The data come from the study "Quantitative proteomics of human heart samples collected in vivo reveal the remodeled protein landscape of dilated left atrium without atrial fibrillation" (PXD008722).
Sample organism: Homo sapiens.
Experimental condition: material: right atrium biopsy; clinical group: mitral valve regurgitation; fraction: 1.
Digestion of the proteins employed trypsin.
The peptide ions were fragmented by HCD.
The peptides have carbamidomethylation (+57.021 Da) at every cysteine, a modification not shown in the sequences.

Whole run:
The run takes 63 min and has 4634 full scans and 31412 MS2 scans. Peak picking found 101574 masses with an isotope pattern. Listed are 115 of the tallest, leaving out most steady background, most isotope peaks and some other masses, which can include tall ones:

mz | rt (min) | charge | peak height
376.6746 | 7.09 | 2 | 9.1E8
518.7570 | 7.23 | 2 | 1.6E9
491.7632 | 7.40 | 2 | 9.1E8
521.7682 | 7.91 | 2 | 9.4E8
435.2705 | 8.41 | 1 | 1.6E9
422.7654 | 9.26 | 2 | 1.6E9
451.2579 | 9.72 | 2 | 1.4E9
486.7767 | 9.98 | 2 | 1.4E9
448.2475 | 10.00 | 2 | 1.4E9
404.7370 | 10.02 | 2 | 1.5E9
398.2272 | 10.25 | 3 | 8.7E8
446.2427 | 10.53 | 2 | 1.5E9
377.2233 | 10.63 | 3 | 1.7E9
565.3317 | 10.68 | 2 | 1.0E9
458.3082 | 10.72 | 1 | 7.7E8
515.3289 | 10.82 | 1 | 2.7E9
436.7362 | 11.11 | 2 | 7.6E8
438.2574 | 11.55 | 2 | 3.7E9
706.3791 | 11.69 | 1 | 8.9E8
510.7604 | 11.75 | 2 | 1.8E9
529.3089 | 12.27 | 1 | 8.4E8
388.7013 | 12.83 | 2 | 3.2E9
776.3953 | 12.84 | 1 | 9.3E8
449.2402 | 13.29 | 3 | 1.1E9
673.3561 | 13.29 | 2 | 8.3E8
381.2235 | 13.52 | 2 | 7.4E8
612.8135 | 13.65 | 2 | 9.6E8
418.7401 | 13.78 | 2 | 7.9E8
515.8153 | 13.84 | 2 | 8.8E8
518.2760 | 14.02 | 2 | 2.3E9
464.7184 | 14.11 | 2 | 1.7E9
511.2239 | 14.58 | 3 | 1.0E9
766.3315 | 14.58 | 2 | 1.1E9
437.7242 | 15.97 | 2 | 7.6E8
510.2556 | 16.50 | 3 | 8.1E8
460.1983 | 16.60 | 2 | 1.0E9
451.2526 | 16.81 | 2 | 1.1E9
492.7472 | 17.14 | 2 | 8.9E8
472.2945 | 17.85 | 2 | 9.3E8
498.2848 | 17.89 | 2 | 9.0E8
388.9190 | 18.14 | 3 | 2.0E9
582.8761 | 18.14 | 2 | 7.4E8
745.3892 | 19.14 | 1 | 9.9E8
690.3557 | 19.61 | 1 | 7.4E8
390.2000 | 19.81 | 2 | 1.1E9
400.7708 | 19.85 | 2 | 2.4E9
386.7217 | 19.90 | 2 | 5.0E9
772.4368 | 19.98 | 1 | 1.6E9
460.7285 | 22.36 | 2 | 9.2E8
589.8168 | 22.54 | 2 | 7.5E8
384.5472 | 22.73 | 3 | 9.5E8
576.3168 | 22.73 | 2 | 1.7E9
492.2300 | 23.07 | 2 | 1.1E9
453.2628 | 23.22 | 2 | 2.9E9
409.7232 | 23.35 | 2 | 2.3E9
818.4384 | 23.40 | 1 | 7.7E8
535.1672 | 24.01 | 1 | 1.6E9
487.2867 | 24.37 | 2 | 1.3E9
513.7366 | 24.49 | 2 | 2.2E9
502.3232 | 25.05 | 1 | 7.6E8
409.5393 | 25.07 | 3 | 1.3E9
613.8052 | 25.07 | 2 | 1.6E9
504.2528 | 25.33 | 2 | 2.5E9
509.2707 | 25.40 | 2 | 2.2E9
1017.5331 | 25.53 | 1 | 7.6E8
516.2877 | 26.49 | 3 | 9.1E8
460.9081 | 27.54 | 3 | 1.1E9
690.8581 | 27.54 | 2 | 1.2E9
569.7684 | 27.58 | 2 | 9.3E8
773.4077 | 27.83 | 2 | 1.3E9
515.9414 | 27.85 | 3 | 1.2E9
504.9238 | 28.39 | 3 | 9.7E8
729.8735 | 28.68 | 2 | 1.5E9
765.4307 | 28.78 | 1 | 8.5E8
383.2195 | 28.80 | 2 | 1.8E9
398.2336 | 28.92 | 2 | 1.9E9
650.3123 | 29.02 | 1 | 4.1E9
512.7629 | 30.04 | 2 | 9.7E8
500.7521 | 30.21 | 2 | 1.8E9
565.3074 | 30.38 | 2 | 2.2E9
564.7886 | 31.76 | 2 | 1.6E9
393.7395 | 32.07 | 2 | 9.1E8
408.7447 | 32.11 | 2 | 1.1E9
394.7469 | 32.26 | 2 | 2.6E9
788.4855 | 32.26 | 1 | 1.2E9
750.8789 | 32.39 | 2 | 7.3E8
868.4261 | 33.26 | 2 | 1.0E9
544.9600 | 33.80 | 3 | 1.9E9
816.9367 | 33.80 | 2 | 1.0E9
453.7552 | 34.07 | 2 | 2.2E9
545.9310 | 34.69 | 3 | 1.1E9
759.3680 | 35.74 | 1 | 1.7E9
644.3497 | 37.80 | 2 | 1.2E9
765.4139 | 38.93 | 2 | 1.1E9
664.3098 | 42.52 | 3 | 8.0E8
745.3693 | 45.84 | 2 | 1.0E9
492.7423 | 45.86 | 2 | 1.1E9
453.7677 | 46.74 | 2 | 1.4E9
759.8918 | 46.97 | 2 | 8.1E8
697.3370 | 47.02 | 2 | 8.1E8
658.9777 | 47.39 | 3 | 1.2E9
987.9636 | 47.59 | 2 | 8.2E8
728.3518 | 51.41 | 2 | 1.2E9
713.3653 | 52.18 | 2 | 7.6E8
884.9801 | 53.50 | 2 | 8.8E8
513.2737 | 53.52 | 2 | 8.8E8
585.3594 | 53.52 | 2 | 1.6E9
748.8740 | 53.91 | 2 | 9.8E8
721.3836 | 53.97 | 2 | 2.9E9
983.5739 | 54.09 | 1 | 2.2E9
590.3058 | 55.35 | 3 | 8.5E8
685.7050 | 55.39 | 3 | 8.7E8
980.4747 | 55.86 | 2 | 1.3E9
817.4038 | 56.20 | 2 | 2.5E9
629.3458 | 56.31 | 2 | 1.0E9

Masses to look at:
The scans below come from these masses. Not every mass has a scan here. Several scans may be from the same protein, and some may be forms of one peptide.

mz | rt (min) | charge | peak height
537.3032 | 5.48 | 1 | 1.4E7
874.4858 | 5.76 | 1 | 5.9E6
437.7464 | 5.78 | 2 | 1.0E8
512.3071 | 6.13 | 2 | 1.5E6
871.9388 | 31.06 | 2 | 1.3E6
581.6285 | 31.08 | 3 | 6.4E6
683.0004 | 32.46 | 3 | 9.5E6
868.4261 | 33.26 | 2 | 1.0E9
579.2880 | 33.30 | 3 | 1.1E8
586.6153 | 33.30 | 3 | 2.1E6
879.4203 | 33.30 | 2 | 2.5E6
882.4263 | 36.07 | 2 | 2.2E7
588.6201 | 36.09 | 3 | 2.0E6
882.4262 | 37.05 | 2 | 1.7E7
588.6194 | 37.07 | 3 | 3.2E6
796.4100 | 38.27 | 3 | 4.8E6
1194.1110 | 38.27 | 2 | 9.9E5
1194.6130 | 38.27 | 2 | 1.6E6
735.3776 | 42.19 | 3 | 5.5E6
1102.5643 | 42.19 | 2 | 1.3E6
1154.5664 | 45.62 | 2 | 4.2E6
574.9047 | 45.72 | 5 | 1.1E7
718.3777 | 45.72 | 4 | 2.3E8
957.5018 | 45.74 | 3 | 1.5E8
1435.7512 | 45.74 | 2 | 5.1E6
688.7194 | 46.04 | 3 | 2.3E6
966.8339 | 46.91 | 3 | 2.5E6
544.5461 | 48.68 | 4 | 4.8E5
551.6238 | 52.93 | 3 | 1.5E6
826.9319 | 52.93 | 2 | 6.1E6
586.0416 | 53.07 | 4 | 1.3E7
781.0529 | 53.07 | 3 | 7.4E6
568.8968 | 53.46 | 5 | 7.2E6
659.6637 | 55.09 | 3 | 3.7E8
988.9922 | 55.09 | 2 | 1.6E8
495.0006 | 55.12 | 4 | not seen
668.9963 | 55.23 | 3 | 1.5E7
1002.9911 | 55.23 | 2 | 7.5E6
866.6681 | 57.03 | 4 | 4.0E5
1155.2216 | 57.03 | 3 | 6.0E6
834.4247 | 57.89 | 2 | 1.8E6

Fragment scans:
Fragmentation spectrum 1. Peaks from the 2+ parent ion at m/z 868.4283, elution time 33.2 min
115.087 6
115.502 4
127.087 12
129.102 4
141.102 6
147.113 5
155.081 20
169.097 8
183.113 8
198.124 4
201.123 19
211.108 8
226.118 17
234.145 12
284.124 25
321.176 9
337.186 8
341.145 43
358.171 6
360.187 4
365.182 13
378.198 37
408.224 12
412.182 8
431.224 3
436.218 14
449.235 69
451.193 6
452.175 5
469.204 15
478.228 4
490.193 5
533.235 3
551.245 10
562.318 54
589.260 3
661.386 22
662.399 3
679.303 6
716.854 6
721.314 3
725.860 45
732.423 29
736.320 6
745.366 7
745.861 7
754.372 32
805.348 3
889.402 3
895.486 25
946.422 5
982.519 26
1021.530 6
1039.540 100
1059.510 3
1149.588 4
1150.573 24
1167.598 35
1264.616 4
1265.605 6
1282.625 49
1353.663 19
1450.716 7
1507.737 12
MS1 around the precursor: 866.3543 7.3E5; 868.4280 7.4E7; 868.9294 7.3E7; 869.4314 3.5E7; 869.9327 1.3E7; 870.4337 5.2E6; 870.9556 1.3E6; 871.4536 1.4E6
Peak identities:
127.087	int GP-CO
129.102	y1-H2O
141.102	int PA-CO
147.113	y1
155.081	int GP
169.097	int PA
201.123	a2
211.108	b2-H2O
226.118	int GPA
234.145	y2
284.124	int PAD
321.176	y3
341.145	int GPAD
360.187	y4-H2O
365.182	b4-H2O
378.198	y4
412.182	int PADQ
431.224	y5-H2O
436.218	b5-H2O
449.235	y5
469.204	int PADQG
551.245	b6-H2O
562.318	y6
661.386	y7
679.303	b7-H2O
716.854	y15-H2O++
725.860	y15++
732.423	y8
736.320	b8-H2O
745.366	y16-H2O++
745.861	y16-NH3++
754.372	y16++
895.486	y9
982.519	y10
1021.530	y11-H2O
1039.540	y11
1149.588	y12-H2O
1150.573	y12-NH3
1167.598	y12
1264.616	y13-H2O
1265.605	y13-NH3
1282.625	y13
1353.663	y14
1450.716	y15
1507.737	y16
Sequences that fit:
#1 EVGPADQGSYAVIAGSSK, near certain
From: Myosin-binding protein C, cardiac-type (MYBPC3, Q14896)

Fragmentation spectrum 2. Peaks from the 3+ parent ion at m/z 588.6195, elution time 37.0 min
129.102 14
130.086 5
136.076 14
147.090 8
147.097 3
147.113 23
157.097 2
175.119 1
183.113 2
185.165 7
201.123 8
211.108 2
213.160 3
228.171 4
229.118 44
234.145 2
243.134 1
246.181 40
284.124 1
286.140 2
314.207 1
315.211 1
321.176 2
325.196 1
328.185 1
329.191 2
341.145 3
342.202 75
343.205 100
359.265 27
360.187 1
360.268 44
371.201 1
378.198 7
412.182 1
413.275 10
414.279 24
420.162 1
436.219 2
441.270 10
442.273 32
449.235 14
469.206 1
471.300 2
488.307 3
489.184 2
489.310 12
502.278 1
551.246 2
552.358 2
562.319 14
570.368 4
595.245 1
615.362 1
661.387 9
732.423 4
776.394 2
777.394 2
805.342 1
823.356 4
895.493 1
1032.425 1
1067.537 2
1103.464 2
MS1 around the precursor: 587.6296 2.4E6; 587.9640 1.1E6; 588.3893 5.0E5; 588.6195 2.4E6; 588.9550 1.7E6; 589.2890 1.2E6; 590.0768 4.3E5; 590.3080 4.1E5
Compared with scan 1, the neutral mass is about 27.99 Da heavier. The peaks in common include that scan's y2, y3, y4, y5, y6, y7, y8 and y9. Shifted by that mass: scan 1's y11 to 1067.537.
Peak identities:
129.102	y1-H2O
130.086	y1-NH3
136.076	imm Y
147.113	y1
201.123	a2
211.108	b2-H2O
229.118	b2
234.145	y2
284.124	int PAD
286.140	b3
321.176	y3
341.145	int GPAD
360.187	y4-H2O
378.198	y4
412.182	int PADQ
436.219	b5-H2O
449.235	y5
469.206	int PADQG
551.246	b6-H2O
562.319	y6
661.387	y7
732.423	y8
895.493	y9
1032.425	b10
1067.537	y11
1103.464	b11
Sequences that fit:
#1 EVGPADQGS[Formyl]YAVIAGSSK, very likely
From: Myosin-binding protein C, cardiac-type (MYBPC3, Q14896)

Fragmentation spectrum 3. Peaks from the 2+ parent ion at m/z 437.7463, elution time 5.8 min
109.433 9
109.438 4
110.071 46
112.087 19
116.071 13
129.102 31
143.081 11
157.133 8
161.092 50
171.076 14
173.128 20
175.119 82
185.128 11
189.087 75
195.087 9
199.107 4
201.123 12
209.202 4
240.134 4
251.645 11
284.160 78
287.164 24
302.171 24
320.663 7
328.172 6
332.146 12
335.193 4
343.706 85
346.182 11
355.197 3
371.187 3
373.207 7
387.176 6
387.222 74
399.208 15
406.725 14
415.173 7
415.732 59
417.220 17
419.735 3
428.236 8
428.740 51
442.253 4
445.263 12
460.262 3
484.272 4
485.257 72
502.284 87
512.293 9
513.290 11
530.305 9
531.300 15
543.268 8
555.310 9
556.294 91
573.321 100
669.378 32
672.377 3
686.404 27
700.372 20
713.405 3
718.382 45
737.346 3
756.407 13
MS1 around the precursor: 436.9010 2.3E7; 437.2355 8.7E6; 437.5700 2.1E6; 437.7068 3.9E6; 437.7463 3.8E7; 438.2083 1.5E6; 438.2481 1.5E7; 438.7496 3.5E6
Peak identities:
112.087	imm R-NH3
157.133	int LA-CO
161.092	a2
171.076	b2-H2O
173.128	int SL-CO
175.119	y1
185.128	int LA
189.087	b2
201.123	int SL
251.645	y5++
284.160	b3-H2O
287.164	y6++
302.171	b3
328.172	int GGGR
335.193	y7-NH3++
343.706	y7++
355.197	b4-H2O
373.207	b4
387.222	y8++
428.236	y4-NH3
428.740	parent-H2O++
445.263	y4
485.257	y5-NH3
502.284	y5
556.294	y6-NH3
573.321	y6
669.378	y7-NH3
672.377	a8
686.404	y7
700.372	b8
756.407	y8-NH3
Sequences that fit:
#1 TSLAGGGRR, near certain
From: Myosin-binding protein C, cardiac-type (MYBPC3, Q14896)

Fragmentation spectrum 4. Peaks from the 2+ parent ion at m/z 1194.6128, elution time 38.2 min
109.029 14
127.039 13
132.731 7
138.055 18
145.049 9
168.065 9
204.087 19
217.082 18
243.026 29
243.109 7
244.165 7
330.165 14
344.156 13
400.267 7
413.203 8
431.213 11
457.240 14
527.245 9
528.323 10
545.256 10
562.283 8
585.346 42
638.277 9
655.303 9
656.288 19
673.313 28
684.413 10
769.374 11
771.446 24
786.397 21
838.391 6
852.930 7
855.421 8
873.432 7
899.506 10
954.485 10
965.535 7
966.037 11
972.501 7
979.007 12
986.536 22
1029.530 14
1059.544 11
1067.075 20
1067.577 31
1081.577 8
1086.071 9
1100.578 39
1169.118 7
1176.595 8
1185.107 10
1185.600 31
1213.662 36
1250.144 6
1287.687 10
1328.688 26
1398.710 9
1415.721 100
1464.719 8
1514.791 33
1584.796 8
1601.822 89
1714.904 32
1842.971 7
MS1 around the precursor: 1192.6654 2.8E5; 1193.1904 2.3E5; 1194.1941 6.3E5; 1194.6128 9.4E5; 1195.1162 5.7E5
Peak identities:
217.082	b2
243.109	int NQ
244.165	y2
330.165	b3
344.156	int TNQ
400.267	y3
413.203	b4-H2O
431.213	b4
457.240	int ITNQ
527.245	b5-H2O
528.323	y5
545.256	b5
585.346	y6
655.303	b6-H2O
656.288	b6-NH3
673.313	b6
684.413	y7
769.374	b7-NH3
771.446	y8
786.397	b7
855.421	b8-H2O
873.432	b8
899.506	y9
954.485	b9-H2O
972.501	b9
979.007	y19++
986.536	y10
1029.530	y20++
1086.071	y21++
1100.578	y11
1185.107	parent-H2O++
1185.600	parent-NH3++
1213.662	y12
1328.688	y13
1415.721	y14
1514.791	y15
1584.796	y16-NH3
1601.822	y16
1714.904	y17
1842.971	y18
Sequences that fit:
#1 SEITNQLSVSDINSQSVGGARPK with an M+1 precursor, near certain
From: Zinc finger FYVE domain-containing protein 16 (ZFYVE16, Q7Z3T8)

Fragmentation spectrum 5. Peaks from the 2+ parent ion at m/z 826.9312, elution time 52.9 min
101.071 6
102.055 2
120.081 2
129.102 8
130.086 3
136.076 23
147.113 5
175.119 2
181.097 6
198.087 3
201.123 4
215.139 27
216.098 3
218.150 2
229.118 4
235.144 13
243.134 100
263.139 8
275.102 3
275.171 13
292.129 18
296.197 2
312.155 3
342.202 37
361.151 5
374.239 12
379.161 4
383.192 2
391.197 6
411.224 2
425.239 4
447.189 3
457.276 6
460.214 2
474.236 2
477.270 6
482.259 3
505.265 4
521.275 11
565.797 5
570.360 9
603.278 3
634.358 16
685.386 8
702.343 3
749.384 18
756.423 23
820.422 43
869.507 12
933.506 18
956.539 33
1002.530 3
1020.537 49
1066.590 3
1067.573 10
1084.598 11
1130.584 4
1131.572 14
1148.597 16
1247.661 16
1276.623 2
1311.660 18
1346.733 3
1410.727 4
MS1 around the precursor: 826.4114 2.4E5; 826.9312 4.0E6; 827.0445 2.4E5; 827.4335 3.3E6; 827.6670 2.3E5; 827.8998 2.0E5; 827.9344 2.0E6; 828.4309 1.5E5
Peak identities:
101.071	imm Q
102.055	imm E
129.102	y1-H2O
130.086	y1-NH3
136.076	imm Y
147.113	y1
198.087	int QS-H2O
201.123	y2-NH3
215.139	a2
216.098	int QS
218.150	y2
229.118	int EV
235.144	int VY-CO
243.134	b2
263.139	int VY
275.171	y3
292.129	int YQ
342.202	b3
361.151	int YQS-H2O
374.239	y4
379.161	int YQS
391.197	int VYQ
447.189	int ADLM[Oxidation]
457.276	y5-CH4SO
477.270	a4
505.265	b4
521.275	y5
565.797	y11-H2O++
570.360	y6-CH4SO
634.358	y6
685.386	y7-CH4SO
702.343	b6-H2O
749.384	y7
756.423	y8-CH4SO
820.422	y8
869.507	y9-CH4SO
933.506	y9
956.539	y10-CH4SO
1002.530	y10-H2O
1020.537	y10
1084.598	y11-CH4SO
1130.584	y11-H2O
1131.572	y11-NH3
1148.597	y11
1247.661	y12-CH4SO
1311.660	y12
1346.733	y13-CH4SO
1410.727	y13
Sequences that fit:
#1 LEVYQSIADLM[Oxidation]VGAK, near certain
From: Myosin-binding protein C, cardiac-type (MYBPC3, Q14896)

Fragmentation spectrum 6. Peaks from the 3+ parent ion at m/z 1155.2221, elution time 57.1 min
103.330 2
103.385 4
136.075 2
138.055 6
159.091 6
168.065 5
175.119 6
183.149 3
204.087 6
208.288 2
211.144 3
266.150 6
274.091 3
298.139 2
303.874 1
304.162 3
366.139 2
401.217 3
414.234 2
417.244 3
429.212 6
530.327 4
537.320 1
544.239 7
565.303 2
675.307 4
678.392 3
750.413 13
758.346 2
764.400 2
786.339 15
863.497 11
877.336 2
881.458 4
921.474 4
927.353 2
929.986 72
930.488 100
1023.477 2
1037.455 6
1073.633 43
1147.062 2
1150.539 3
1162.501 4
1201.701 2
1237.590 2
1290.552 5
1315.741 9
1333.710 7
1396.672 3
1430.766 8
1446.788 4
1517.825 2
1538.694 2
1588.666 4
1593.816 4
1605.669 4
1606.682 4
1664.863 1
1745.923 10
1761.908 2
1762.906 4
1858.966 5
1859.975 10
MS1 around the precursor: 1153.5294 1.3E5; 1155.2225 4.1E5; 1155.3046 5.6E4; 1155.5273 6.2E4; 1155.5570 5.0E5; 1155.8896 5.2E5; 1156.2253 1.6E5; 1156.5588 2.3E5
Peak identities:
136.075	imm Y
159.091	imm W
175.119	y1
183.149	int PI-CO
211.144	int PI
266.150	int PPA
298.139	b3-NH3
304.162	y2
414.234	b4
417.244	y3
429.212	int PPAY
530.327	y4
537.320	y9++
544.239	int PPAYD
750.413	y6
863.497	y7
881.458	y16++
921.474	y17-NH3++
929.986	y17++
930.488	y17++ M+1
1073.633	y9
1162.501	b11
1201.701	y10
1290.552	b12
1315.741	y12
1430.766	y13
1588.666	b14-NH3
1593.816	y14
1605.669	b14
1606.682	b14 M+1
1664.863	y15
1761.908	y16
1858.966	y17
1859.975	y17 M+1
Sequences that fit:
#1 ISNVGEDSCTVQWEPPAYDGGQPILGYILER, near certain
From: Myosin-binding protein C, cardiac-type (MYBPC3, Q14896)

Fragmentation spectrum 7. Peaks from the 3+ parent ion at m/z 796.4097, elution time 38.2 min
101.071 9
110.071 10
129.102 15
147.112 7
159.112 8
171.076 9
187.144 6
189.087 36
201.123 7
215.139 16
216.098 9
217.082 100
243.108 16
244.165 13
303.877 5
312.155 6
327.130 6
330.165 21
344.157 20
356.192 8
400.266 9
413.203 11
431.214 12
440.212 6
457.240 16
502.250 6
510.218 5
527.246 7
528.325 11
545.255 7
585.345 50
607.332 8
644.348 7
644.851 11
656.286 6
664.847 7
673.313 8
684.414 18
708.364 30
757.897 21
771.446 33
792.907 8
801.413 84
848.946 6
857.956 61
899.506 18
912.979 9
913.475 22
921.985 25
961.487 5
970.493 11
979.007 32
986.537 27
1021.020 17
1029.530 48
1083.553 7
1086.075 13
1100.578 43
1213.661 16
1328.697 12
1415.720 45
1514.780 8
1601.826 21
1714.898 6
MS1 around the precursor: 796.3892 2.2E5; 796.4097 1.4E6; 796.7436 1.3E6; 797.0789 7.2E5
Peak identities:
101.071	imm Q
129.102	y1-H2O
147.112	y1
187.144	int IT-CO
189.087	a2
201.123	int LS
215.139	int IT
216.098	int TN
217.082	b2
243.108	int NQ
244.165	y2
312.155	b3-H2O
330.165	b3
344.157	int TNQ
356.192	int NQL
400.266	y3
413.203	b4-H2O
431.214	b4
457.240	int ITNQ
527.246	b5-H2O
528.325	y5
545.255	b5
585.345	y6
607.332	y12++
656.286	b6-NH3
664.847	y13++
673.313	b6
684.414	y7
708.364	y14++
757.897	y15++
771.446	y8
792.907	y16-NH3++
801.413	y16++
848.946	y17-H2O++
857.956	y17++
899.506	y9
912.979	y18-H2O++
913.475	y18-NH3++
921.985	y18++
970.493	y19-NH3++
979.007	y19++
986.537	y10
1021.020	y20-NH3++
1029.530	y20++
1083.553	y11-NH3
1086.075	y21++
1100.578	y11
1213.661	y12
1328.697	y13
1415.720	y14
1514.780	y15
1601.826	y16
1714.898	y17
Sequences that fit:
#1 SEITNQLSVSDINSQSVGGARPK, near certain
From: Zinc finger FYVE domain-containing protein 16 (ZFYVE16, Q7Z3T8)

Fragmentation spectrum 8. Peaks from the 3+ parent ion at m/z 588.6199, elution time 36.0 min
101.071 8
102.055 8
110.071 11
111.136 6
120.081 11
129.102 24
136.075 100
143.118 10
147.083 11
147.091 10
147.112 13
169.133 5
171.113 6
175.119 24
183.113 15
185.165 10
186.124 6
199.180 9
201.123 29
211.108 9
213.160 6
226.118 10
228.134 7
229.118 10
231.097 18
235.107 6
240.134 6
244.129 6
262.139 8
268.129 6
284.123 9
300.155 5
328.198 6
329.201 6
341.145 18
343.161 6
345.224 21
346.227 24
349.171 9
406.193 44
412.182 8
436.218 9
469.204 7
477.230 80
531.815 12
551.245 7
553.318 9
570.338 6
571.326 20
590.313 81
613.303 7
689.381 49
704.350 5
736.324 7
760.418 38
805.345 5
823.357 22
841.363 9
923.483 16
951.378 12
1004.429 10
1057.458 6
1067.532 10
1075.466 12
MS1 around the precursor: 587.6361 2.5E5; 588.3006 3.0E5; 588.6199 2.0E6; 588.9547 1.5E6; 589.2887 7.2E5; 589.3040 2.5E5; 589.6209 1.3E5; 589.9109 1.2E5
Same precursor as scan 2. A modification may sit on another residue here, which would move the fragments between the two sites. Recurring here: that scan's b2, y1 and y11.
Peak identities:
101.071	imm Q
102.055	a1
129.102	y1-H2O
136.075	imm Y
143.118	int AV-CO
147.112	y1
171.113	int AV
185.165	int VI-CO
201.123	a2
211.108	b2-H2O
213.160	int VI
226.118	int GPA
229.118	b2
235.107	int YA
244.129	y2-H2O
262.139	y2
268.129	b3-H2O
284.123	int PAD
341.145	int GPAD
349.171	y3
406.193	y4
412.182	int PADQ
436.218	b5-H2O
469.204	int PADQG
477.230	y5
551.245	b6-H2O
590.313	y6
689.381	y7
736.324	b8-H2O
760.418	y8
823.357	b9-H2O
841.363	b9
923.483	y9
1004.429	b10
1057.458	b11-H2O
1067.532	y11
1075.466	b11
Sequences that fit:
#1 EVGPADQGSYAVIAGSS[Formyl]K, very likely
From: Myosin-binding protein C, cardiac-type (MYBPC3, Q14896)

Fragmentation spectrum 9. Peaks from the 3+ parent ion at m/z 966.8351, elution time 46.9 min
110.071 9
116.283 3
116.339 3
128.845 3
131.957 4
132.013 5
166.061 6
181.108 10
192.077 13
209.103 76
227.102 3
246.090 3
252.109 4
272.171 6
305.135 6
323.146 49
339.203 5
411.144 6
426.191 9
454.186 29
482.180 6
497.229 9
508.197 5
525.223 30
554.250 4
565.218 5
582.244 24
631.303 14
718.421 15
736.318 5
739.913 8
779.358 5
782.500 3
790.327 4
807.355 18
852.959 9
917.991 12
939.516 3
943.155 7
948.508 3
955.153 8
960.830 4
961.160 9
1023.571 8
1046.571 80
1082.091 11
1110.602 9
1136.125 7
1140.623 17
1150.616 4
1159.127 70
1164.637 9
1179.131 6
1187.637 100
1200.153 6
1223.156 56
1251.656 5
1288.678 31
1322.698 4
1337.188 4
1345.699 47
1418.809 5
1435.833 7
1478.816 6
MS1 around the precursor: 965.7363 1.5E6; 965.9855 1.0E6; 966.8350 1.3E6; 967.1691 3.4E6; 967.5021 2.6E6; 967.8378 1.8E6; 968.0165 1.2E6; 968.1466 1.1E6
Peak identities:
110.071	imm H
181.108	a2
209.103	b2
227.102	int EP
246.090	int NM
252.109	int HN
272.171	y2
305.135	b3-H2O
323.146	b3
426.191	a4
454.186	b4
497.229	a5
508.197	b5-NH3
525.223	b5
554.250	a6
565.218	b6-NH3
582.244	b6
718.421	y12++
736.318	b8
779.358	a9
782.500	y6
790.327	b9-NH3
807.355	b9
943.155	y26+++
948.508	y16++
960.830	parent-H2O+++
961.160	parent-NH3+++
1046.571	y18++
1082.091	y19++
1110.602	y20++
1150.616	y21-NH3++
1159.127	y21++
1179.131	y22-NH3++
1187.637	y22++
1223.156	y23++
1288.678	y24++
1337.188	y25-NH3++
1345.699	y25++
1418.809	y12-NH3
1435.833	y12
Sequences that fit:
#1 AHNMAGPGAPVTTT[Formyl]EPVTVQEILQRPR, long shot
#2 AHNMAGPGAPVT[Formyl]TTEPVTVQEILQRPR, long shot
#3 AHNMAGPGAPVTT[Formyl]TEPVTVQEILQRPR, long shot
The doubt is over which residue is modified.
From: Myosin-binding protein C, cardiac-type (MYBPC3, Q14896), if the peptide is right

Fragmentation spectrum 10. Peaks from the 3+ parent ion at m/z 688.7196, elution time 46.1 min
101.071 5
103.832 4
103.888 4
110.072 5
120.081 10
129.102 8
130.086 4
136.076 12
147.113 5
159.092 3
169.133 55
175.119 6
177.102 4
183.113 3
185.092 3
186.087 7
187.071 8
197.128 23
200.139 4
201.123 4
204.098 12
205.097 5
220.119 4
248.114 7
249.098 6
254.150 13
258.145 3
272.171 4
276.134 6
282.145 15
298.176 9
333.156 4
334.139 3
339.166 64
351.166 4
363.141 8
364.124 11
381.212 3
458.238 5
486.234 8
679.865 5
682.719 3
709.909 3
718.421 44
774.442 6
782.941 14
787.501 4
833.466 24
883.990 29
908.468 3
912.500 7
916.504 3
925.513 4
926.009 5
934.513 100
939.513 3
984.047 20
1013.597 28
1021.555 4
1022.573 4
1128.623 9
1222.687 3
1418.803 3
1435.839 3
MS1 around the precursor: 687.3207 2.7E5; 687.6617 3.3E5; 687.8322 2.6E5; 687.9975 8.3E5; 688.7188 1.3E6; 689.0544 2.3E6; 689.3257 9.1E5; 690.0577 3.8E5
Peak identities:
101.071	imm Q
169.133	a2
175.119	y1
183.113	int VT-H2O
197.128	b2
201.123	int VT
272.171	y2
298.176	b3
381.212	b4-H2O
682.719	parent-H2O+++
709.909	y12-NH3++
718.421	y12++
782.941	y13++
833.466	y14++
883.990	y15++
908.468	b9-H2O
925.513	y16-H2O++
926.009	y16-NH3++
934.513	y16++
984.047	y17++
1022.573	y8-NH3
1222.687	y10-NH3
1418.803	y12-NH3
1435.839	y12
Sequences that fit:
#1 PVTTTEPVTVQEILQRPR, very likely
From: Myosin-binding protein C, cardiac-type (MYBPC3, Q14896)

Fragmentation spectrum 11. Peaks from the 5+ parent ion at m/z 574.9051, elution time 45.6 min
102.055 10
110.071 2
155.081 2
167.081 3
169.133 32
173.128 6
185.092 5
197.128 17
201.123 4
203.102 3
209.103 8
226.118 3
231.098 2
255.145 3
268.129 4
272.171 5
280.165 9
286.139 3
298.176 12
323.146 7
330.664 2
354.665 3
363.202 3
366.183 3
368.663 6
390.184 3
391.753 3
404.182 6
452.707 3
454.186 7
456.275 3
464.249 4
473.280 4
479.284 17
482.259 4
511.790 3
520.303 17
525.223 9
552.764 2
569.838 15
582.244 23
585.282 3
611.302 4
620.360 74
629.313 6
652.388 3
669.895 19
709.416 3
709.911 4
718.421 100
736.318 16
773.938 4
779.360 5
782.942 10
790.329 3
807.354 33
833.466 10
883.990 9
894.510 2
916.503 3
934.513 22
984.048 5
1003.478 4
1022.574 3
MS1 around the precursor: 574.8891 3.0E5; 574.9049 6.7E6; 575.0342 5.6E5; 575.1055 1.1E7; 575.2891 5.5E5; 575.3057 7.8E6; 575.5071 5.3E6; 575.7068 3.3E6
Relative to scan 10, this peptide measures about 806.35 Da heavier. Recurring here: that scan's y2, y12++, y13++, y14++, y15++, y16++ and y17++. Shifted by that mass: scan 10's b2 to 1003.478 (b11 here).
Peak identities:
102.055	imm E
110.071	imm H
155.081	int GP
169.133	int PV-CO
173.128	int VT-CO
185.092	int TT-H2O
197.128	int PV
201.123	int VT
203.102	int TT
209.103	b2
226.118	int AGP
231.098	int TE
255.145	y2-NH3
272.171	y2
280.165	int PVT-H2O
298.176	int PVT
323.146	b3
368.663	b8++
391.753	y6++
404.182	b9++
452.707	b10++
454.186	b4
456.275	y7++
479.284	y12+++
511.790	y8-NH3++
520.303	y8++
525.223	b5
552.764	b12++
569.838	y9++
582.244	b6
620.360	y10++
629.313	int PVTTTE
652.388	y5-NH3
669.895	y11++
709.416	y12-H2O++
709.911	y12-NH3++
718.421	y12++
736.318	b8
773.938	y13-H2O++
779.360	a9
782.942	y13++
790.329	b9-NH3
807.354	b9
833.466	y14++
883.990	y15++
894.510	y7-NH3
934.513	y16++
984.048	y17++
1003.478	b11
1022.574	y8-NH3
Sequences that fit:
#1 AHNMAGPGAPVTTTEPVTVQEILQRPR, near certain
From: Myosin-binding protein C, cardiac-type (MYBPC3, Q14896)

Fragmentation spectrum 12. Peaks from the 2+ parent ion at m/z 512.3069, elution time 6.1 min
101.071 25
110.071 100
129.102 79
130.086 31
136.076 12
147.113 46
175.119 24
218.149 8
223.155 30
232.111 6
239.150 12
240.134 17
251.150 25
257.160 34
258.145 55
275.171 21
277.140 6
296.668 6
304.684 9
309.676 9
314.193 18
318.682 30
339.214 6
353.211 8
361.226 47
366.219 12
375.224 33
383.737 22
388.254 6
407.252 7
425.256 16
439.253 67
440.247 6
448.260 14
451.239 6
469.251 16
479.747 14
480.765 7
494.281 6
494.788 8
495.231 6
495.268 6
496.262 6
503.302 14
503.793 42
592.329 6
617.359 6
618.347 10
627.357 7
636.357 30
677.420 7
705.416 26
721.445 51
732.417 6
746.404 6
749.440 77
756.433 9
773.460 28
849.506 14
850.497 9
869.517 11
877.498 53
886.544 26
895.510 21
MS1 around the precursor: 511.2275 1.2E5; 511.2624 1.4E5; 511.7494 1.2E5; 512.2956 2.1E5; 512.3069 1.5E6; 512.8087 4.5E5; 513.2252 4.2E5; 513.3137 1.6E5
Peak identities:
101.071	imm Q
110.071	imm H
129.102	y1-H2O
130.086	y1-NH3
147.113	y1
223.155	a2
251.150	b2
257.160	y2-H2O
258.145	y2-NH3
275.171	y2
309.676	b5-H2O++
318.682	b5++
366.219	b6-H2O++
375.224	b6++
388.254	y3
407.252	b3
439.253	b7++
503.302	parent-H2O++
503.793	parent-NH3++
617.359	y5
618.347	b5-H2O
636.357	b5
721.445	a6
732.417	b6-NH3
749.440	b6
756.433	y6-NH3
773.460	y6
849.506	a7
869.517	y7-NH3
877.498	b7
886.544	y7
Sequences that fit:
#1 HLRQTIQK, near certain
From: Myosin-binding protein C, cardiac-type (MYBPC3, Q14896)

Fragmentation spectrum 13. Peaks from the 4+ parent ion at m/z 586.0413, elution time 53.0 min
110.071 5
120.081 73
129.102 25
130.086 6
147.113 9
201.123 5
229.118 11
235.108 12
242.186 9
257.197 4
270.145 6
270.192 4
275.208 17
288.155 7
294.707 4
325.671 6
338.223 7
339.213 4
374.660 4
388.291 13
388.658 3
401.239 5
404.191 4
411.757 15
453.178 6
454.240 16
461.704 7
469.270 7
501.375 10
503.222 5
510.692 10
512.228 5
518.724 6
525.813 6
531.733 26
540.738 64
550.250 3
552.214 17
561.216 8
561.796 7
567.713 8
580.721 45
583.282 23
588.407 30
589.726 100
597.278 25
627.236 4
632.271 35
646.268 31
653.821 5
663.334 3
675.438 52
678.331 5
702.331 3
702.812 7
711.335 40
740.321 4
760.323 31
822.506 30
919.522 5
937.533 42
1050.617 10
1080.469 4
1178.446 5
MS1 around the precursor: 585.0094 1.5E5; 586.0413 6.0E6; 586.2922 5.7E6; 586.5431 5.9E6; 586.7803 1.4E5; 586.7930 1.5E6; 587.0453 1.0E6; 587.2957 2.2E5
Peak identities:
110.071	imm H
120.081	imm F
129.102	y1-H2O
130.086	y1-NH3
147.113	y1
201.123	int SL
229.118	int LD
235.108	int FS
242.186	int LK
257.197	y2-H2O
270.145	int SSL-H2O
270.192	b2
275.208	y2
288.155	int SSL
294.707	y5++
338.223	y6++
339.213	b3-H3PO4
388.291	y3
388.658	b6++
401.239	int SSLL
404.191	b7-H3PO4++
411.757	y7++
453.178	b7++
454.240	b4-H3PO4
461.704	b8-H3PO4++
469.270	y8++
501.375	y4
510.692	b8++
512.228	b9-H3PO4++
525.813	y9++
540.738	b10-H3PO4++
552.214	b4
561.216	b9++
580.721	b10-H2O++
588.407	y5
589.726	b10++
597.278	b11-H3PO4++
646.268	b11++
653.821	b12-H3PO4++
675.438	y6
678.331	b6-H3PO4
702.812	b12++
711.335	b13-H3PO4++
760.323	b13++
822.506	y7
919.522	y8-H2O
937.533	y8
1050.617	y9
1080.469	b10-H3PO4
1178.446	b10
Sequences that fit:
#1 RIS[Phospho]DSHEDTGILDFSSLLKK, very likely
From: Myosin-binding protein C, cardiac-type (MYBPC3, Q14896)

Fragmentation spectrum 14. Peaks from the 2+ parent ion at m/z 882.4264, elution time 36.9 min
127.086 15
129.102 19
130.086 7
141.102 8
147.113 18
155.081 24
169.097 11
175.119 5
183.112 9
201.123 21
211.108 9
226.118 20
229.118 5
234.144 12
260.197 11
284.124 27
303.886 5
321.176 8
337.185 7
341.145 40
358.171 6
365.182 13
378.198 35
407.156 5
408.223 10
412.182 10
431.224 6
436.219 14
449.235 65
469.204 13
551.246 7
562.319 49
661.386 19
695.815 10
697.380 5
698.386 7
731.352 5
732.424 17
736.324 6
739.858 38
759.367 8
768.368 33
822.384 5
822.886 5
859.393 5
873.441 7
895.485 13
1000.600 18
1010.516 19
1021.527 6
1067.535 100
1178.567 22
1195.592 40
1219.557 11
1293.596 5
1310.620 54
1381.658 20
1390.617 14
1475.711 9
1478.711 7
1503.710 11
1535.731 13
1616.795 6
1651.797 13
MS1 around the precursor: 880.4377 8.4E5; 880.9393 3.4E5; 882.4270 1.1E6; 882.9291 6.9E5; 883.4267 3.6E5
The same neutral mass as scan 8, in a different charge state. A modification may sit on another residue here, which would move the fragments between the two sites. Shared peaks include scan 8's b2, y1 and y11.
Peak identities:
127.086	int GP-CO
129.102	y1-H2O
130.086	y1-NH3
141.102	int PA-CO
147.113	y1
155.081	int GP
169.097	int PA
201.123	a2
211.108	b2-H2O
226.118	int GPA
229.118	b2
234.144	y2
284.124	int PAD
321.176	y3
341.145	int GPAD
365.182	b4-H2O
378.198	y4
407.156	int GS[Formyl]YA
412.182	int PADQ
431.224	y5-H2O
436.219	b5-H2O
449.235	y5
469.204	int PADQG
551.246	b6-H2O
562.319	y6
661.386	y7
731.352	y15-NH3++
732.424	y8
736.324	b8-H2O
739.858	y15++
759.367	y16-H2O++
768.368	y16++
895.485	y9
1010.516	y10
1067.535	y11
1178.567	y12-NH3
1195.592	y12
1293.596	y13-NH3
1310.620	y13
1381.658	y14
1478.711	y15
1535.731	y16
1616.795	y17-H2O
Sequences that fit:
#1 EVGPADQGS[Formyl]YAVIAGSSK, very likely
From: Myosin-binding protein C, cardiac-type (MYBPC3, Q14896)

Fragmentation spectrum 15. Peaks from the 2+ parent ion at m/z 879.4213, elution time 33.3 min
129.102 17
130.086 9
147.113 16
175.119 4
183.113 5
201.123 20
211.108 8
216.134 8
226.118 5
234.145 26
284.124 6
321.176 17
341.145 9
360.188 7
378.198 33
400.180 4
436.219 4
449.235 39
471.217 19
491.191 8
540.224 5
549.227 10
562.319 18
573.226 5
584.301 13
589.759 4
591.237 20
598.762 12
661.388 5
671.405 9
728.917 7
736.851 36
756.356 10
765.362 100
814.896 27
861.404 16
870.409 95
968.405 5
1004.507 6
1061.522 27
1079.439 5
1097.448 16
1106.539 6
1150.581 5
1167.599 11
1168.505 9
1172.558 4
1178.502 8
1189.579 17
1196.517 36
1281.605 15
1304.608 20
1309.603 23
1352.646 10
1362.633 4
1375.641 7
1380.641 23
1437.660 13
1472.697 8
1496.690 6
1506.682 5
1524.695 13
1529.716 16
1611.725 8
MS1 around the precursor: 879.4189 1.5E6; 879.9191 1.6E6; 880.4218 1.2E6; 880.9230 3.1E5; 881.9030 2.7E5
Relative to scan 1, this peptide measures about 21.99 Da heavier. Shared peaks include scan 1's y1, y2, y3, y4, y5, y6, y7 and y12. Shifted by that mass, divided by the ion's charge: that scan's y13 to 1304.608, y14 to 1375.641, y15 to 1472.697, y15++ to 736.851, y16 to 1529.716.
Peak identities:
129.102	y1-H2O
130.086	y1-NH3
147.113	y1
201.123	a2
211.108	b2-H2O
216.134	y2-H2O
226.118	int GPA
234.145	y2
321.176	y3
360.188	y4-H2O
378.198	y4
436.219	b5-H2O
449.235	y5
562.319	y6
573.226	b6-H2O
584.301	y12++
591.237	b6
661.388	y7
736.851	y15++
756.356	y16-H2O++
765.362	y16++
814.896	y17++
870.409	parent-H2O++
1079.439	b11-H2O
1097.448	b11
1150.581	y12-NH3
1167.599	y12
1178.502	b12-H2O
1196.517	b12
1281.605	a13
1304.608	y13
1309.603	b13
1352.646	a14
1362.633	b14-H2O
1375.641	y14
1380.641	b14
1437.660	b15
1472.697	y15
1496.690	a16
1506.682	b16-H2O
1524.695	b16
1529.716	y16
1611.725	b17
Sequences that fit:
#1 EVGPADQGSYAVIAGSSK with a sodium ion in place of a proton (+21.982 Da) (unlocalised), very likely
From: Myosin-binding protein C, cardiac-type (MYBPC3, Q14896)

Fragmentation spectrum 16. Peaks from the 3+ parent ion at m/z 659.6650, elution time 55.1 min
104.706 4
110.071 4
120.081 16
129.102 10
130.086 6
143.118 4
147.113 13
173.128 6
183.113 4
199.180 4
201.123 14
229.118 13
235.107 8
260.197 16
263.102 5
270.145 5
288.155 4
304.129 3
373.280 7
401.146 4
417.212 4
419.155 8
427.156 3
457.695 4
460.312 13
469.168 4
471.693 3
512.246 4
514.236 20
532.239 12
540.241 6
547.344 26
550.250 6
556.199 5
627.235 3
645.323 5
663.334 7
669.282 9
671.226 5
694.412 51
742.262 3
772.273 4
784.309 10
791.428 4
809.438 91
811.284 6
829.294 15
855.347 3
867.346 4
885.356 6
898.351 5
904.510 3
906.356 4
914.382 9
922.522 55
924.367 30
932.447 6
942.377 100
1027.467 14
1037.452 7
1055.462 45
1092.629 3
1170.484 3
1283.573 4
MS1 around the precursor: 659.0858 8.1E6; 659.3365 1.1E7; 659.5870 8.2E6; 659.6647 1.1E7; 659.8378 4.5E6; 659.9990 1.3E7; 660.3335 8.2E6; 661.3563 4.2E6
Peak identities:
110.071	imm H
120.081	imm F
129.102	y1-H2O
130.086	y1-NH3
147.113	y1
173.128	a2
183.113	b2-H2O
201.123	b2
229.118	int LD
235.107	int FS
260.197	y2
263.102	int DF
288.155	a3
373.280	y3
427.156	int SDSH
460.312	y4
469.168	int DSHE
471.693	b9++
512.246	a5
540.241	b5
547.344	y5
669.282	b6
694.412	y6
784.309	b7
791.428	y7-H2O
809.438	y7
867.346	b8-H2O
885.356	b8
904.510	y8-H2O
914.382	a9
922.522	y8
924.367	b9-H2O
932.447	y17++
942.377	b9
1027.467	a10
1037.452	b10-H2O
1055.462	b10
1092.629	y10
1283.573	b12
Sequences that fit:
#1 ISDSHEDTGILDFSSLLK, near certain
From: Myosin-binding protein C, cardiac-type (MYBPC3, Q14896)

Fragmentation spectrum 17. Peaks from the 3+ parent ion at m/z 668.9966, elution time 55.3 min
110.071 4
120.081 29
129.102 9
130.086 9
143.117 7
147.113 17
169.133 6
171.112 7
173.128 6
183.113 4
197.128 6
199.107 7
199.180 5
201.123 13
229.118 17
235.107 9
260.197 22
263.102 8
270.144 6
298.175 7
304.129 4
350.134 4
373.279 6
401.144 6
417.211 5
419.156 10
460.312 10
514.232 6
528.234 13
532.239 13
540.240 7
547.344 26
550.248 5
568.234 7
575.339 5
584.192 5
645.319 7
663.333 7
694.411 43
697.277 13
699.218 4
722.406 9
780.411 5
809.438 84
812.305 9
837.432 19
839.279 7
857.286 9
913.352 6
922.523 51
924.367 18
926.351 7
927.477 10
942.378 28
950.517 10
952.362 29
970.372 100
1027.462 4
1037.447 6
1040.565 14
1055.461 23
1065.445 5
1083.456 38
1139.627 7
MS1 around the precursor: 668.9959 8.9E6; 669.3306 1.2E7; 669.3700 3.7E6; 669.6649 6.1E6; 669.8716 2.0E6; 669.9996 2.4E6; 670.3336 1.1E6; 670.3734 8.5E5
Compared with scan 16, this peptide measures about 27.99 Da heavier. The peaks in common include scan 16's y1, y2, y3, y4, y5, y6, y7 and y8. Moved by the same mass: scan 16's b5 to 568.234, b6 to 697.277, b7 to 812.305, b8 to 913.352, b9 to 970.372.
Peak identities:
110.071	imm H
120.081	imm F
129.102	y1-H2O
130.086	y1-NH3
143.117	int GI-CO
147.113	y1
171.112	int GI
173.128	a2
183.113	b2-H2O
201.123	b2
229.118	int LD
235.107	int FS
260.197	y2
263.102	int DF
350.134	int DFS
373.279	y3
460.312	y4
540.240	a5
547.344	y5
568.234	b5
694.411	y6
697.277	b6
809.438	y7
812.305	b7
913.352	b8
922.523	y8
942.378	a9
952.362	b9-H2O
970.372	b9
1055.461	a10
1065.445	b10-H2O
1083.456	b10
Sequences that fit:
#1 ISDS[Formyl]HEDTGILDFSSLLK, toss-up
#2 IS[Formyl]DSHEDTGILDFSSLLK, long shot
#3 [Formyl]-ISDSHEDTGILDFSSLLK, long shot
The doubt is over which residue is modified.
From: Myosin-binding protein C, cardiac-type (MYBPC3, Q14896)

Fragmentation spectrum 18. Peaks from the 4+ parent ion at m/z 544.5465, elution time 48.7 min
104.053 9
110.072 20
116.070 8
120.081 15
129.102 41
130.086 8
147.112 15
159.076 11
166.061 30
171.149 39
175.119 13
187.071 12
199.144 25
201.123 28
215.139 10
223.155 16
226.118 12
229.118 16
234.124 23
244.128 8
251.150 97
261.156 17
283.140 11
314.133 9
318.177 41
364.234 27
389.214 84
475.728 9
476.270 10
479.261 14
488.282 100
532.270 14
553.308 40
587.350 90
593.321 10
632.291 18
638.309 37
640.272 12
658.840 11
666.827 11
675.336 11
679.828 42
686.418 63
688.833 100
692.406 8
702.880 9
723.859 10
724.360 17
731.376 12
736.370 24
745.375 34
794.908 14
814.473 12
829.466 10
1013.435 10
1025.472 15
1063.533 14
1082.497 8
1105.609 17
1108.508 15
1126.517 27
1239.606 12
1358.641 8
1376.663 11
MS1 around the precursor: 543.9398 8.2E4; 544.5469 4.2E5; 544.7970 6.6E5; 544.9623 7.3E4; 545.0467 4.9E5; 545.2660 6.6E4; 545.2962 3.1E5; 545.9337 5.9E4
Peak identities: nothing assigned
Sequences that fit: none found

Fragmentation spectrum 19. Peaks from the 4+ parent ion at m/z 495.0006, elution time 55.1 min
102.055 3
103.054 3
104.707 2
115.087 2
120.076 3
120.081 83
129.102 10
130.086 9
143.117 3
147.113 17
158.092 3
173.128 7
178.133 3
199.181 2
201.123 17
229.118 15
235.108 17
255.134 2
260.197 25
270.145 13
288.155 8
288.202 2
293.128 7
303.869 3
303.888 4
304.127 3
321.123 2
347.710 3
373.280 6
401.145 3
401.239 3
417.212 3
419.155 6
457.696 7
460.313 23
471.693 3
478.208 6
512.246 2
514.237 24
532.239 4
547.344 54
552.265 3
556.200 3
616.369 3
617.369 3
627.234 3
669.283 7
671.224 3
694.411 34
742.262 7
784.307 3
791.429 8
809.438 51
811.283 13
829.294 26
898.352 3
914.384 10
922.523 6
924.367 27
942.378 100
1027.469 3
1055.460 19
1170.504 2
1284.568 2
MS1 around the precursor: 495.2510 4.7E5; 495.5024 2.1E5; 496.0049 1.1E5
Same neutral mass as scan 16, at another charge and at about the same time. Shared peaks include scan 16's y1, y2, y3, y4, y5, y6, y7 and y8.
Peak identities:
102.055	imm E
120.081	imm F
129.102	y1-H2O
130.086	y1-NH3
147.113	y1
173.128	a2
201.123	b2
229.118	int LD
235.108	int FS
260.197	y2
288.155	a3
347.710	y6++
373.280	y3
401.239	int SSLL
460.313	y4
471.693	b9++
547.344	y5
669.283	b6
694.411	y6
784.307	b7
791.429	y7-H2O
809.438	y7
914.384	a9
922.523	y8
924.367	b9-H2O
942.378	b9
1027.469	a10
1055.460	b10
Sequences that fit:
#1 ISDSHEDTGILDFSSLLK, near certain
From: Myosin-binding protein C, cardiac-type (MYBPC3, Q14896)

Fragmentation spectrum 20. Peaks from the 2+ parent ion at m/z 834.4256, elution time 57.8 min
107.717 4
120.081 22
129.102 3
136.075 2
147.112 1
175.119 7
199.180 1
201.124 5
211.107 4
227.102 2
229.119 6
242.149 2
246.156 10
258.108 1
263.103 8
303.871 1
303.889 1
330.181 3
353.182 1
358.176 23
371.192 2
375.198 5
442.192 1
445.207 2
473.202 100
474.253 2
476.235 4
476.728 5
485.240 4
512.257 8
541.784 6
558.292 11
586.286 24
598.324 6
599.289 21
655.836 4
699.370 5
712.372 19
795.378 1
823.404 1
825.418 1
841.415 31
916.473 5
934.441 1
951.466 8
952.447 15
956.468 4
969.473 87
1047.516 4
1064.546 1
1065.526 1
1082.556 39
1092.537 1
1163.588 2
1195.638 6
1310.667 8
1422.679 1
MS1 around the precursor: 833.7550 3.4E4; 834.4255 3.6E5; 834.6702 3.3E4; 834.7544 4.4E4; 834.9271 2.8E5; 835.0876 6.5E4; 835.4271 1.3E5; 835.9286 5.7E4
Peak identities:
120.081	imm F
175.119	y1
201.124	int LS
211.107	b2
229.119	int DL
242.149	int IQ
246.156	y2
258.108	int QE
263.103	int FD
330.181	a3
353.182	int IQE-H2O
358.176	b3
371.192	int IQE
375.198	y3
445.207	a4
473.202	b4
476.235	y8-H2O++
476.728	y8-NH3++
485.240	y8++
512.257	y4
541.784	y9++
558.292	a5
586.286	b5
598.324	y10++
599.289	y5
655.836	y11++
699.370	b6
712.372	y6
823.404	y7-H2O
825.418	parent-H2O++
841.415	y7
951.466	y8-H2O
952.447	y8-NH3
956.468	b8
969.473	y8
1064.546	y9-H2O
1065.526	y9-NH3
1082.556	y9
1195.638	y10
1310.667	y11
1422.679	b12
Sequences that fit:
#1 LN[Ammonia-loss]FDLIQELSHEAR, likely
From: Myosin-binding protein C, cardiac-type (MYBPC3, Q14896), if the peptide is right

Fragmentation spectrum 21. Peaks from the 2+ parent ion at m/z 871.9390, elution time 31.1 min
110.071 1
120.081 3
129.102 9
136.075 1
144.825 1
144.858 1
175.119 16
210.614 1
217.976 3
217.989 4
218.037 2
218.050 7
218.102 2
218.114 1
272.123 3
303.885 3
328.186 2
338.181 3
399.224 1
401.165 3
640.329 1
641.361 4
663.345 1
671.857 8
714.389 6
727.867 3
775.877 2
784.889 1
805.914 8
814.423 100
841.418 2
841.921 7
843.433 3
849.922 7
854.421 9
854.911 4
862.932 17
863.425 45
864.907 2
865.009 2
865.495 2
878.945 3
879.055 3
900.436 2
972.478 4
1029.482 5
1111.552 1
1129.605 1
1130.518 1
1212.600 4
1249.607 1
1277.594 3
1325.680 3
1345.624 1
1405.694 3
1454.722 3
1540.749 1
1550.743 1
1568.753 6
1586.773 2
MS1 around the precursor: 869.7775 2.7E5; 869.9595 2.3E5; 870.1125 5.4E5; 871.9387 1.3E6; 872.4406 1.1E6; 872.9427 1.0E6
Peak identities:
120.081	imm F
136.075	imm Y
175.119	y1
272.123	b3
338.181	y2
399.224	int GVEL
401.165	b4
663.345	y10-NH3++
671.857	y10++
714.389	y5
727.867	y11-NH3++
775.877	b13-H2O++
784.889	b13++
805.914	y13-NH3++
814.423	y13++
843.433	y6
862.932	parent-H2O++
863.425	parent-NH3++
900.436	b8
972.478	y7
1029.482	b9
1111.552	y8-NH3
1130.518	b10
1212.600	y9-NH3
1249.607	a11
1277.594	b11
1325.680	y10-NH3
1405.694	b12
1454.722	y11-NH3
1540.749	a13
1550.743	b13-H2O
1568.753	b13
Sequences that fit:
#1 DGVELTREETFKYR, near certain
From: Myosin-binding protein C, cardiac-type (MYBPC3, Q14896)

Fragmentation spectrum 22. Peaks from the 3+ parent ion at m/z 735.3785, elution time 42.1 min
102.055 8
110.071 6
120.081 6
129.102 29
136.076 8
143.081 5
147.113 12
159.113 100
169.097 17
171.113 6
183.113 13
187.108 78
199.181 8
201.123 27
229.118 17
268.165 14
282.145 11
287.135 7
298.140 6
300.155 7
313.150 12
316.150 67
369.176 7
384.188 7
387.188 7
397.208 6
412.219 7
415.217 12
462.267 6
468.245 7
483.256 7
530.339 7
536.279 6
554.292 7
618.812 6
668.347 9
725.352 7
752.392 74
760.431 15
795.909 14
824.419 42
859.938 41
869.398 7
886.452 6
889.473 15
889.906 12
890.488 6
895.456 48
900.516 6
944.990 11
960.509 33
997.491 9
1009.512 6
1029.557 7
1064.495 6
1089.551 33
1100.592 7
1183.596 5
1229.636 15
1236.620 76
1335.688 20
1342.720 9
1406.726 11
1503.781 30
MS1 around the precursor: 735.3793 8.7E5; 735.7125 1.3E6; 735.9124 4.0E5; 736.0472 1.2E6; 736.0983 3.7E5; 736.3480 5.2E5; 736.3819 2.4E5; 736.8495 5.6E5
Peak identities:
102.055	imm E
120.081	imm F
129.102	y1-H2O
143.081	int AA
147.113	y1
159.113	a2
169.097	b2-H2O
171.113	int VA
187.108	b2
201.123	int VE-CO
229.118	int VE
268.165	int PAV
282.145	int EVA-H2O
287.135	int AAGS
298.140	b3-H2O
300.155	int EVA
313.150	int AGSP
316.150	b3
397.208	b4-H2O
415.217	b4
468.245	b5-H2O
530.339	y5
536.279	y10-H2O++
618.812	y11++
668.347	y12++
752.392	y14++
760.431	y7
795.909	y15++
824.419	y16++
859.938	y17++
886.452	y18-H2O++
889.473	y8
895.456	y18++
944.990	y19++
960.509	y9
1009.512	y20++
1089.551	y10
1236.620	y11
1335.688	y12
1406.726	y13
1503.781	y14
Sequences that fit:
#1 SVEVAAGSPAVFEAETERAGVK, near certain
From: Myosin-binding protein C, cardiac-type (MYBPC3, Q14896)

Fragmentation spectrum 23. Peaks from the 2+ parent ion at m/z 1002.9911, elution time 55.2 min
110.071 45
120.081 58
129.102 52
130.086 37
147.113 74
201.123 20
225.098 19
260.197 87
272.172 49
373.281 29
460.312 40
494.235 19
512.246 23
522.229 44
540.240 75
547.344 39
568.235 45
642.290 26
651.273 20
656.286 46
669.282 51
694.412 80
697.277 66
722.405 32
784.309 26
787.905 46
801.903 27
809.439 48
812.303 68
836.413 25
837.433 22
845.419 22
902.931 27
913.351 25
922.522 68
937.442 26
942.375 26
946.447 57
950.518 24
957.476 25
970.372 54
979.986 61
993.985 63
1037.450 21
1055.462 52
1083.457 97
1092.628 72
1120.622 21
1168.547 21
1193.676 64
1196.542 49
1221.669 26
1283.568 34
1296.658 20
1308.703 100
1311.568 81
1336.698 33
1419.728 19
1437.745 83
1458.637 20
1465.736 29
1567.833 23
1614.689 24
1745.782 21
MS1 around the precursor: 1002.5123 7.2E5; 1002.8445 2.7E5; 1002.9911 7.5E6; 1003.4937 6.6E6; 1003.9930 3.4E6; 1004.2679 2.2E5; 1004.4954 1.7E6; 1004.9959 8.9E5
Peak identities: nothing assigned
Sequences that fit: unidentified

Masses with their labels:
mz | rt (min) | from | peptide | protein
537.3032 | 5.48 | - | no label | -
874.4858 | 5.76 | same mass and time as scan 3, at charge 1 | TSLAGGGRR | MYBPC3
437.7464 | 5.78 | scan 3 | TSLAGGGRR | MYBPC3
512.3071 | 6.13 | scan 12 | HLRQTIQK | MYBPC3
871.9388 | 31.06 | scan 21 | DGVELTREETFKYR | MYBPC3
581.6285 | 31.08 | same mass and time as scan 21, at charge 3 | DGVELTREETFKYR | MYBPC3
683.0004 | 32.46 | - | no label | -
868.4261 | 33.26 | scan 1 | EVGPADQGSYAVIAGSSK | MYBPC3
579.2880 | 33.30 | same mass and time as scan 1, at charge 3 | EVGPADQGSYAVIAGSSK | MYBPC3
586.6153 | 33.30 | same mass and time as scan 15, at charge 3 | EVGPADQGSYAVIAGSSK plus a sodium ion in place of a proton (+21.982 Da), site not determined | MYBPC3
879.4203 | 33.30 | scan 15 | EVGPADQGSYAVIAGSSK, carrying a sodium ion in place of a proton (+21.982 Da) at an undetermined site | MYBPC3
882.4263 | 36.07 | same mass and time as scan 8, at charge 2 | EVGPADQGSYAVIAGSS[Formyl]K | MYBPC3
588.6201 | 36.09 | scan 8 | EVGPADQGSYAVIAGSS[Formyl]K | MYBPC3
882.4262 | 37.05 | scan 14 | EVGPADQGS[Formyl]YAVIAGSSK | MYBPC3
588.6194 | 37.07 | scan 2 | EVGPADQGS[Formyl]YAVIAGSSK | MYBPC3
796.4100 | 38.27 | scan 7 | SEITNQLSVSDINSQSVGGARPK | ZFYVE16
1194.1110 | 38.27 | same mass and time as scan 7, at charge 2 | SEITNQLSVSDINSQSVGGARPK | ZFYVE16
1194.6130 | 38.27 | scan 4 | SEITNQLSVSDINSQSVGGARPK with an M+1 precursor | ZFYVE16
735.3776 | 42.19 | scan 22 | SVEVAAGSPAVFEAETERAGVK | MYBPC3
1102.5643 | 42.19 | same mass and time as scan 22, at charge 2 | SVEVAAGSPAVFEAETERAGVK | MYBPC3
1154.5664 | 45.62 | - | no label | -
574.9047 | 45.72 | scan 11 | AHNMAGPGAPVTTTEPVTVQEILQRPR | MYBPC3
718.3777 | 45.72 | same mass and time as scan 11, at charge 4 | AHNMAGPGAPVTTTEPVTVQEILQRPR | MYBPC3
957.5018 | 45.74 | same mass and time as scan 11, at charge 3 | AHNMAGPGAPVTTTEPVTVQEILQRPR | MYBPC3
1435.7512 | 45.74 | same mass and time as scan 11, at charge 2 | AHNMAGPGAPVTTTEPVTVQEILQRPR | MYBPC3
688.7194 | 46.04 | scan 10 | PVTTTEPVTVQEILQRPR | MYBPC3
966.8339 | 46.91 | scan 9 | AHNMAGPGAPVTTT[Formyl]EPVTVQEILQRPR (only a guess) | MYBPC3, if the peptide is right
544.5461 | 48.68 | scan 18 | no label | -
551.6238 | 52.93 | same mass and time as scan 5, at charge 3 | LEVYQSIADLM[Oxidation]VGAK | MYBPC3
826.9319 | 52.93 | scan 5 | LEVYQSIADLM[Oxidation]VGAK | MYBPC3
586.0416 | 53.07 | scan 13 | RIS[Phospho]DSHEDTGILDFSSLLKK | MYBPC3
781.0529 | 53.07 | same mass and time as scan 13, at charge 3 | RIS[Phospho]DSHEDTGILDFSSLLKK | MYBPC3
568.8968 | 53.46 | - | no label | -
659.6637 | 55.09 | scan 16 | ISDSHEDTGILDFSSLLK | MYBPC3
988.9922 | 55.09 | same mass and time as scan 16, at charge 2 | ISDSHEDTGILDFSSLLK | MYBPC3
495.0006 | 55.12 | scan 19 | ISDSHEDTGILDFSSLLK | MYBPC3
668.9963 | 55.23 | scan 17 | ISDS[Formyl]HEDTGILDFSSLLK (site uncertain) | MYBPC3
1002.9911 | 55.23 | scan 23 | no label | -
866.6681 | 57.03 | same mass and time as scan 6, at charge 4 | ISNVGEDSCTVQWEPPAYDGGQPILGYILER | MYBPC3
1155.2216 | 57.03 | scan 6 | ISNVGEDSCTVQWEPPAYDGGQPILGYILER | MYBPC3
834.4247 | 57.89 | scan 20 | LN[Ammonia-loss]FDLIQELSHEAR (uncertain) | MYBPC3, if the peptide is right

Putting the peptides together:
- Scans 1, 2, 3, 5, 6, 8, 10, 11, 12, 13, 14, 15, 16, 17, 19, 21 and 22: 11 peptides of Myosin-binding protein C, cardiac-type (MYBPC3, Q14896). These scans cover residues 18-39, 70-87, 274-301, 489-502, 545-559, 780-810, 946-972 and 978-985 of its 1274 residues. Scans 9 and 20 may belong here too.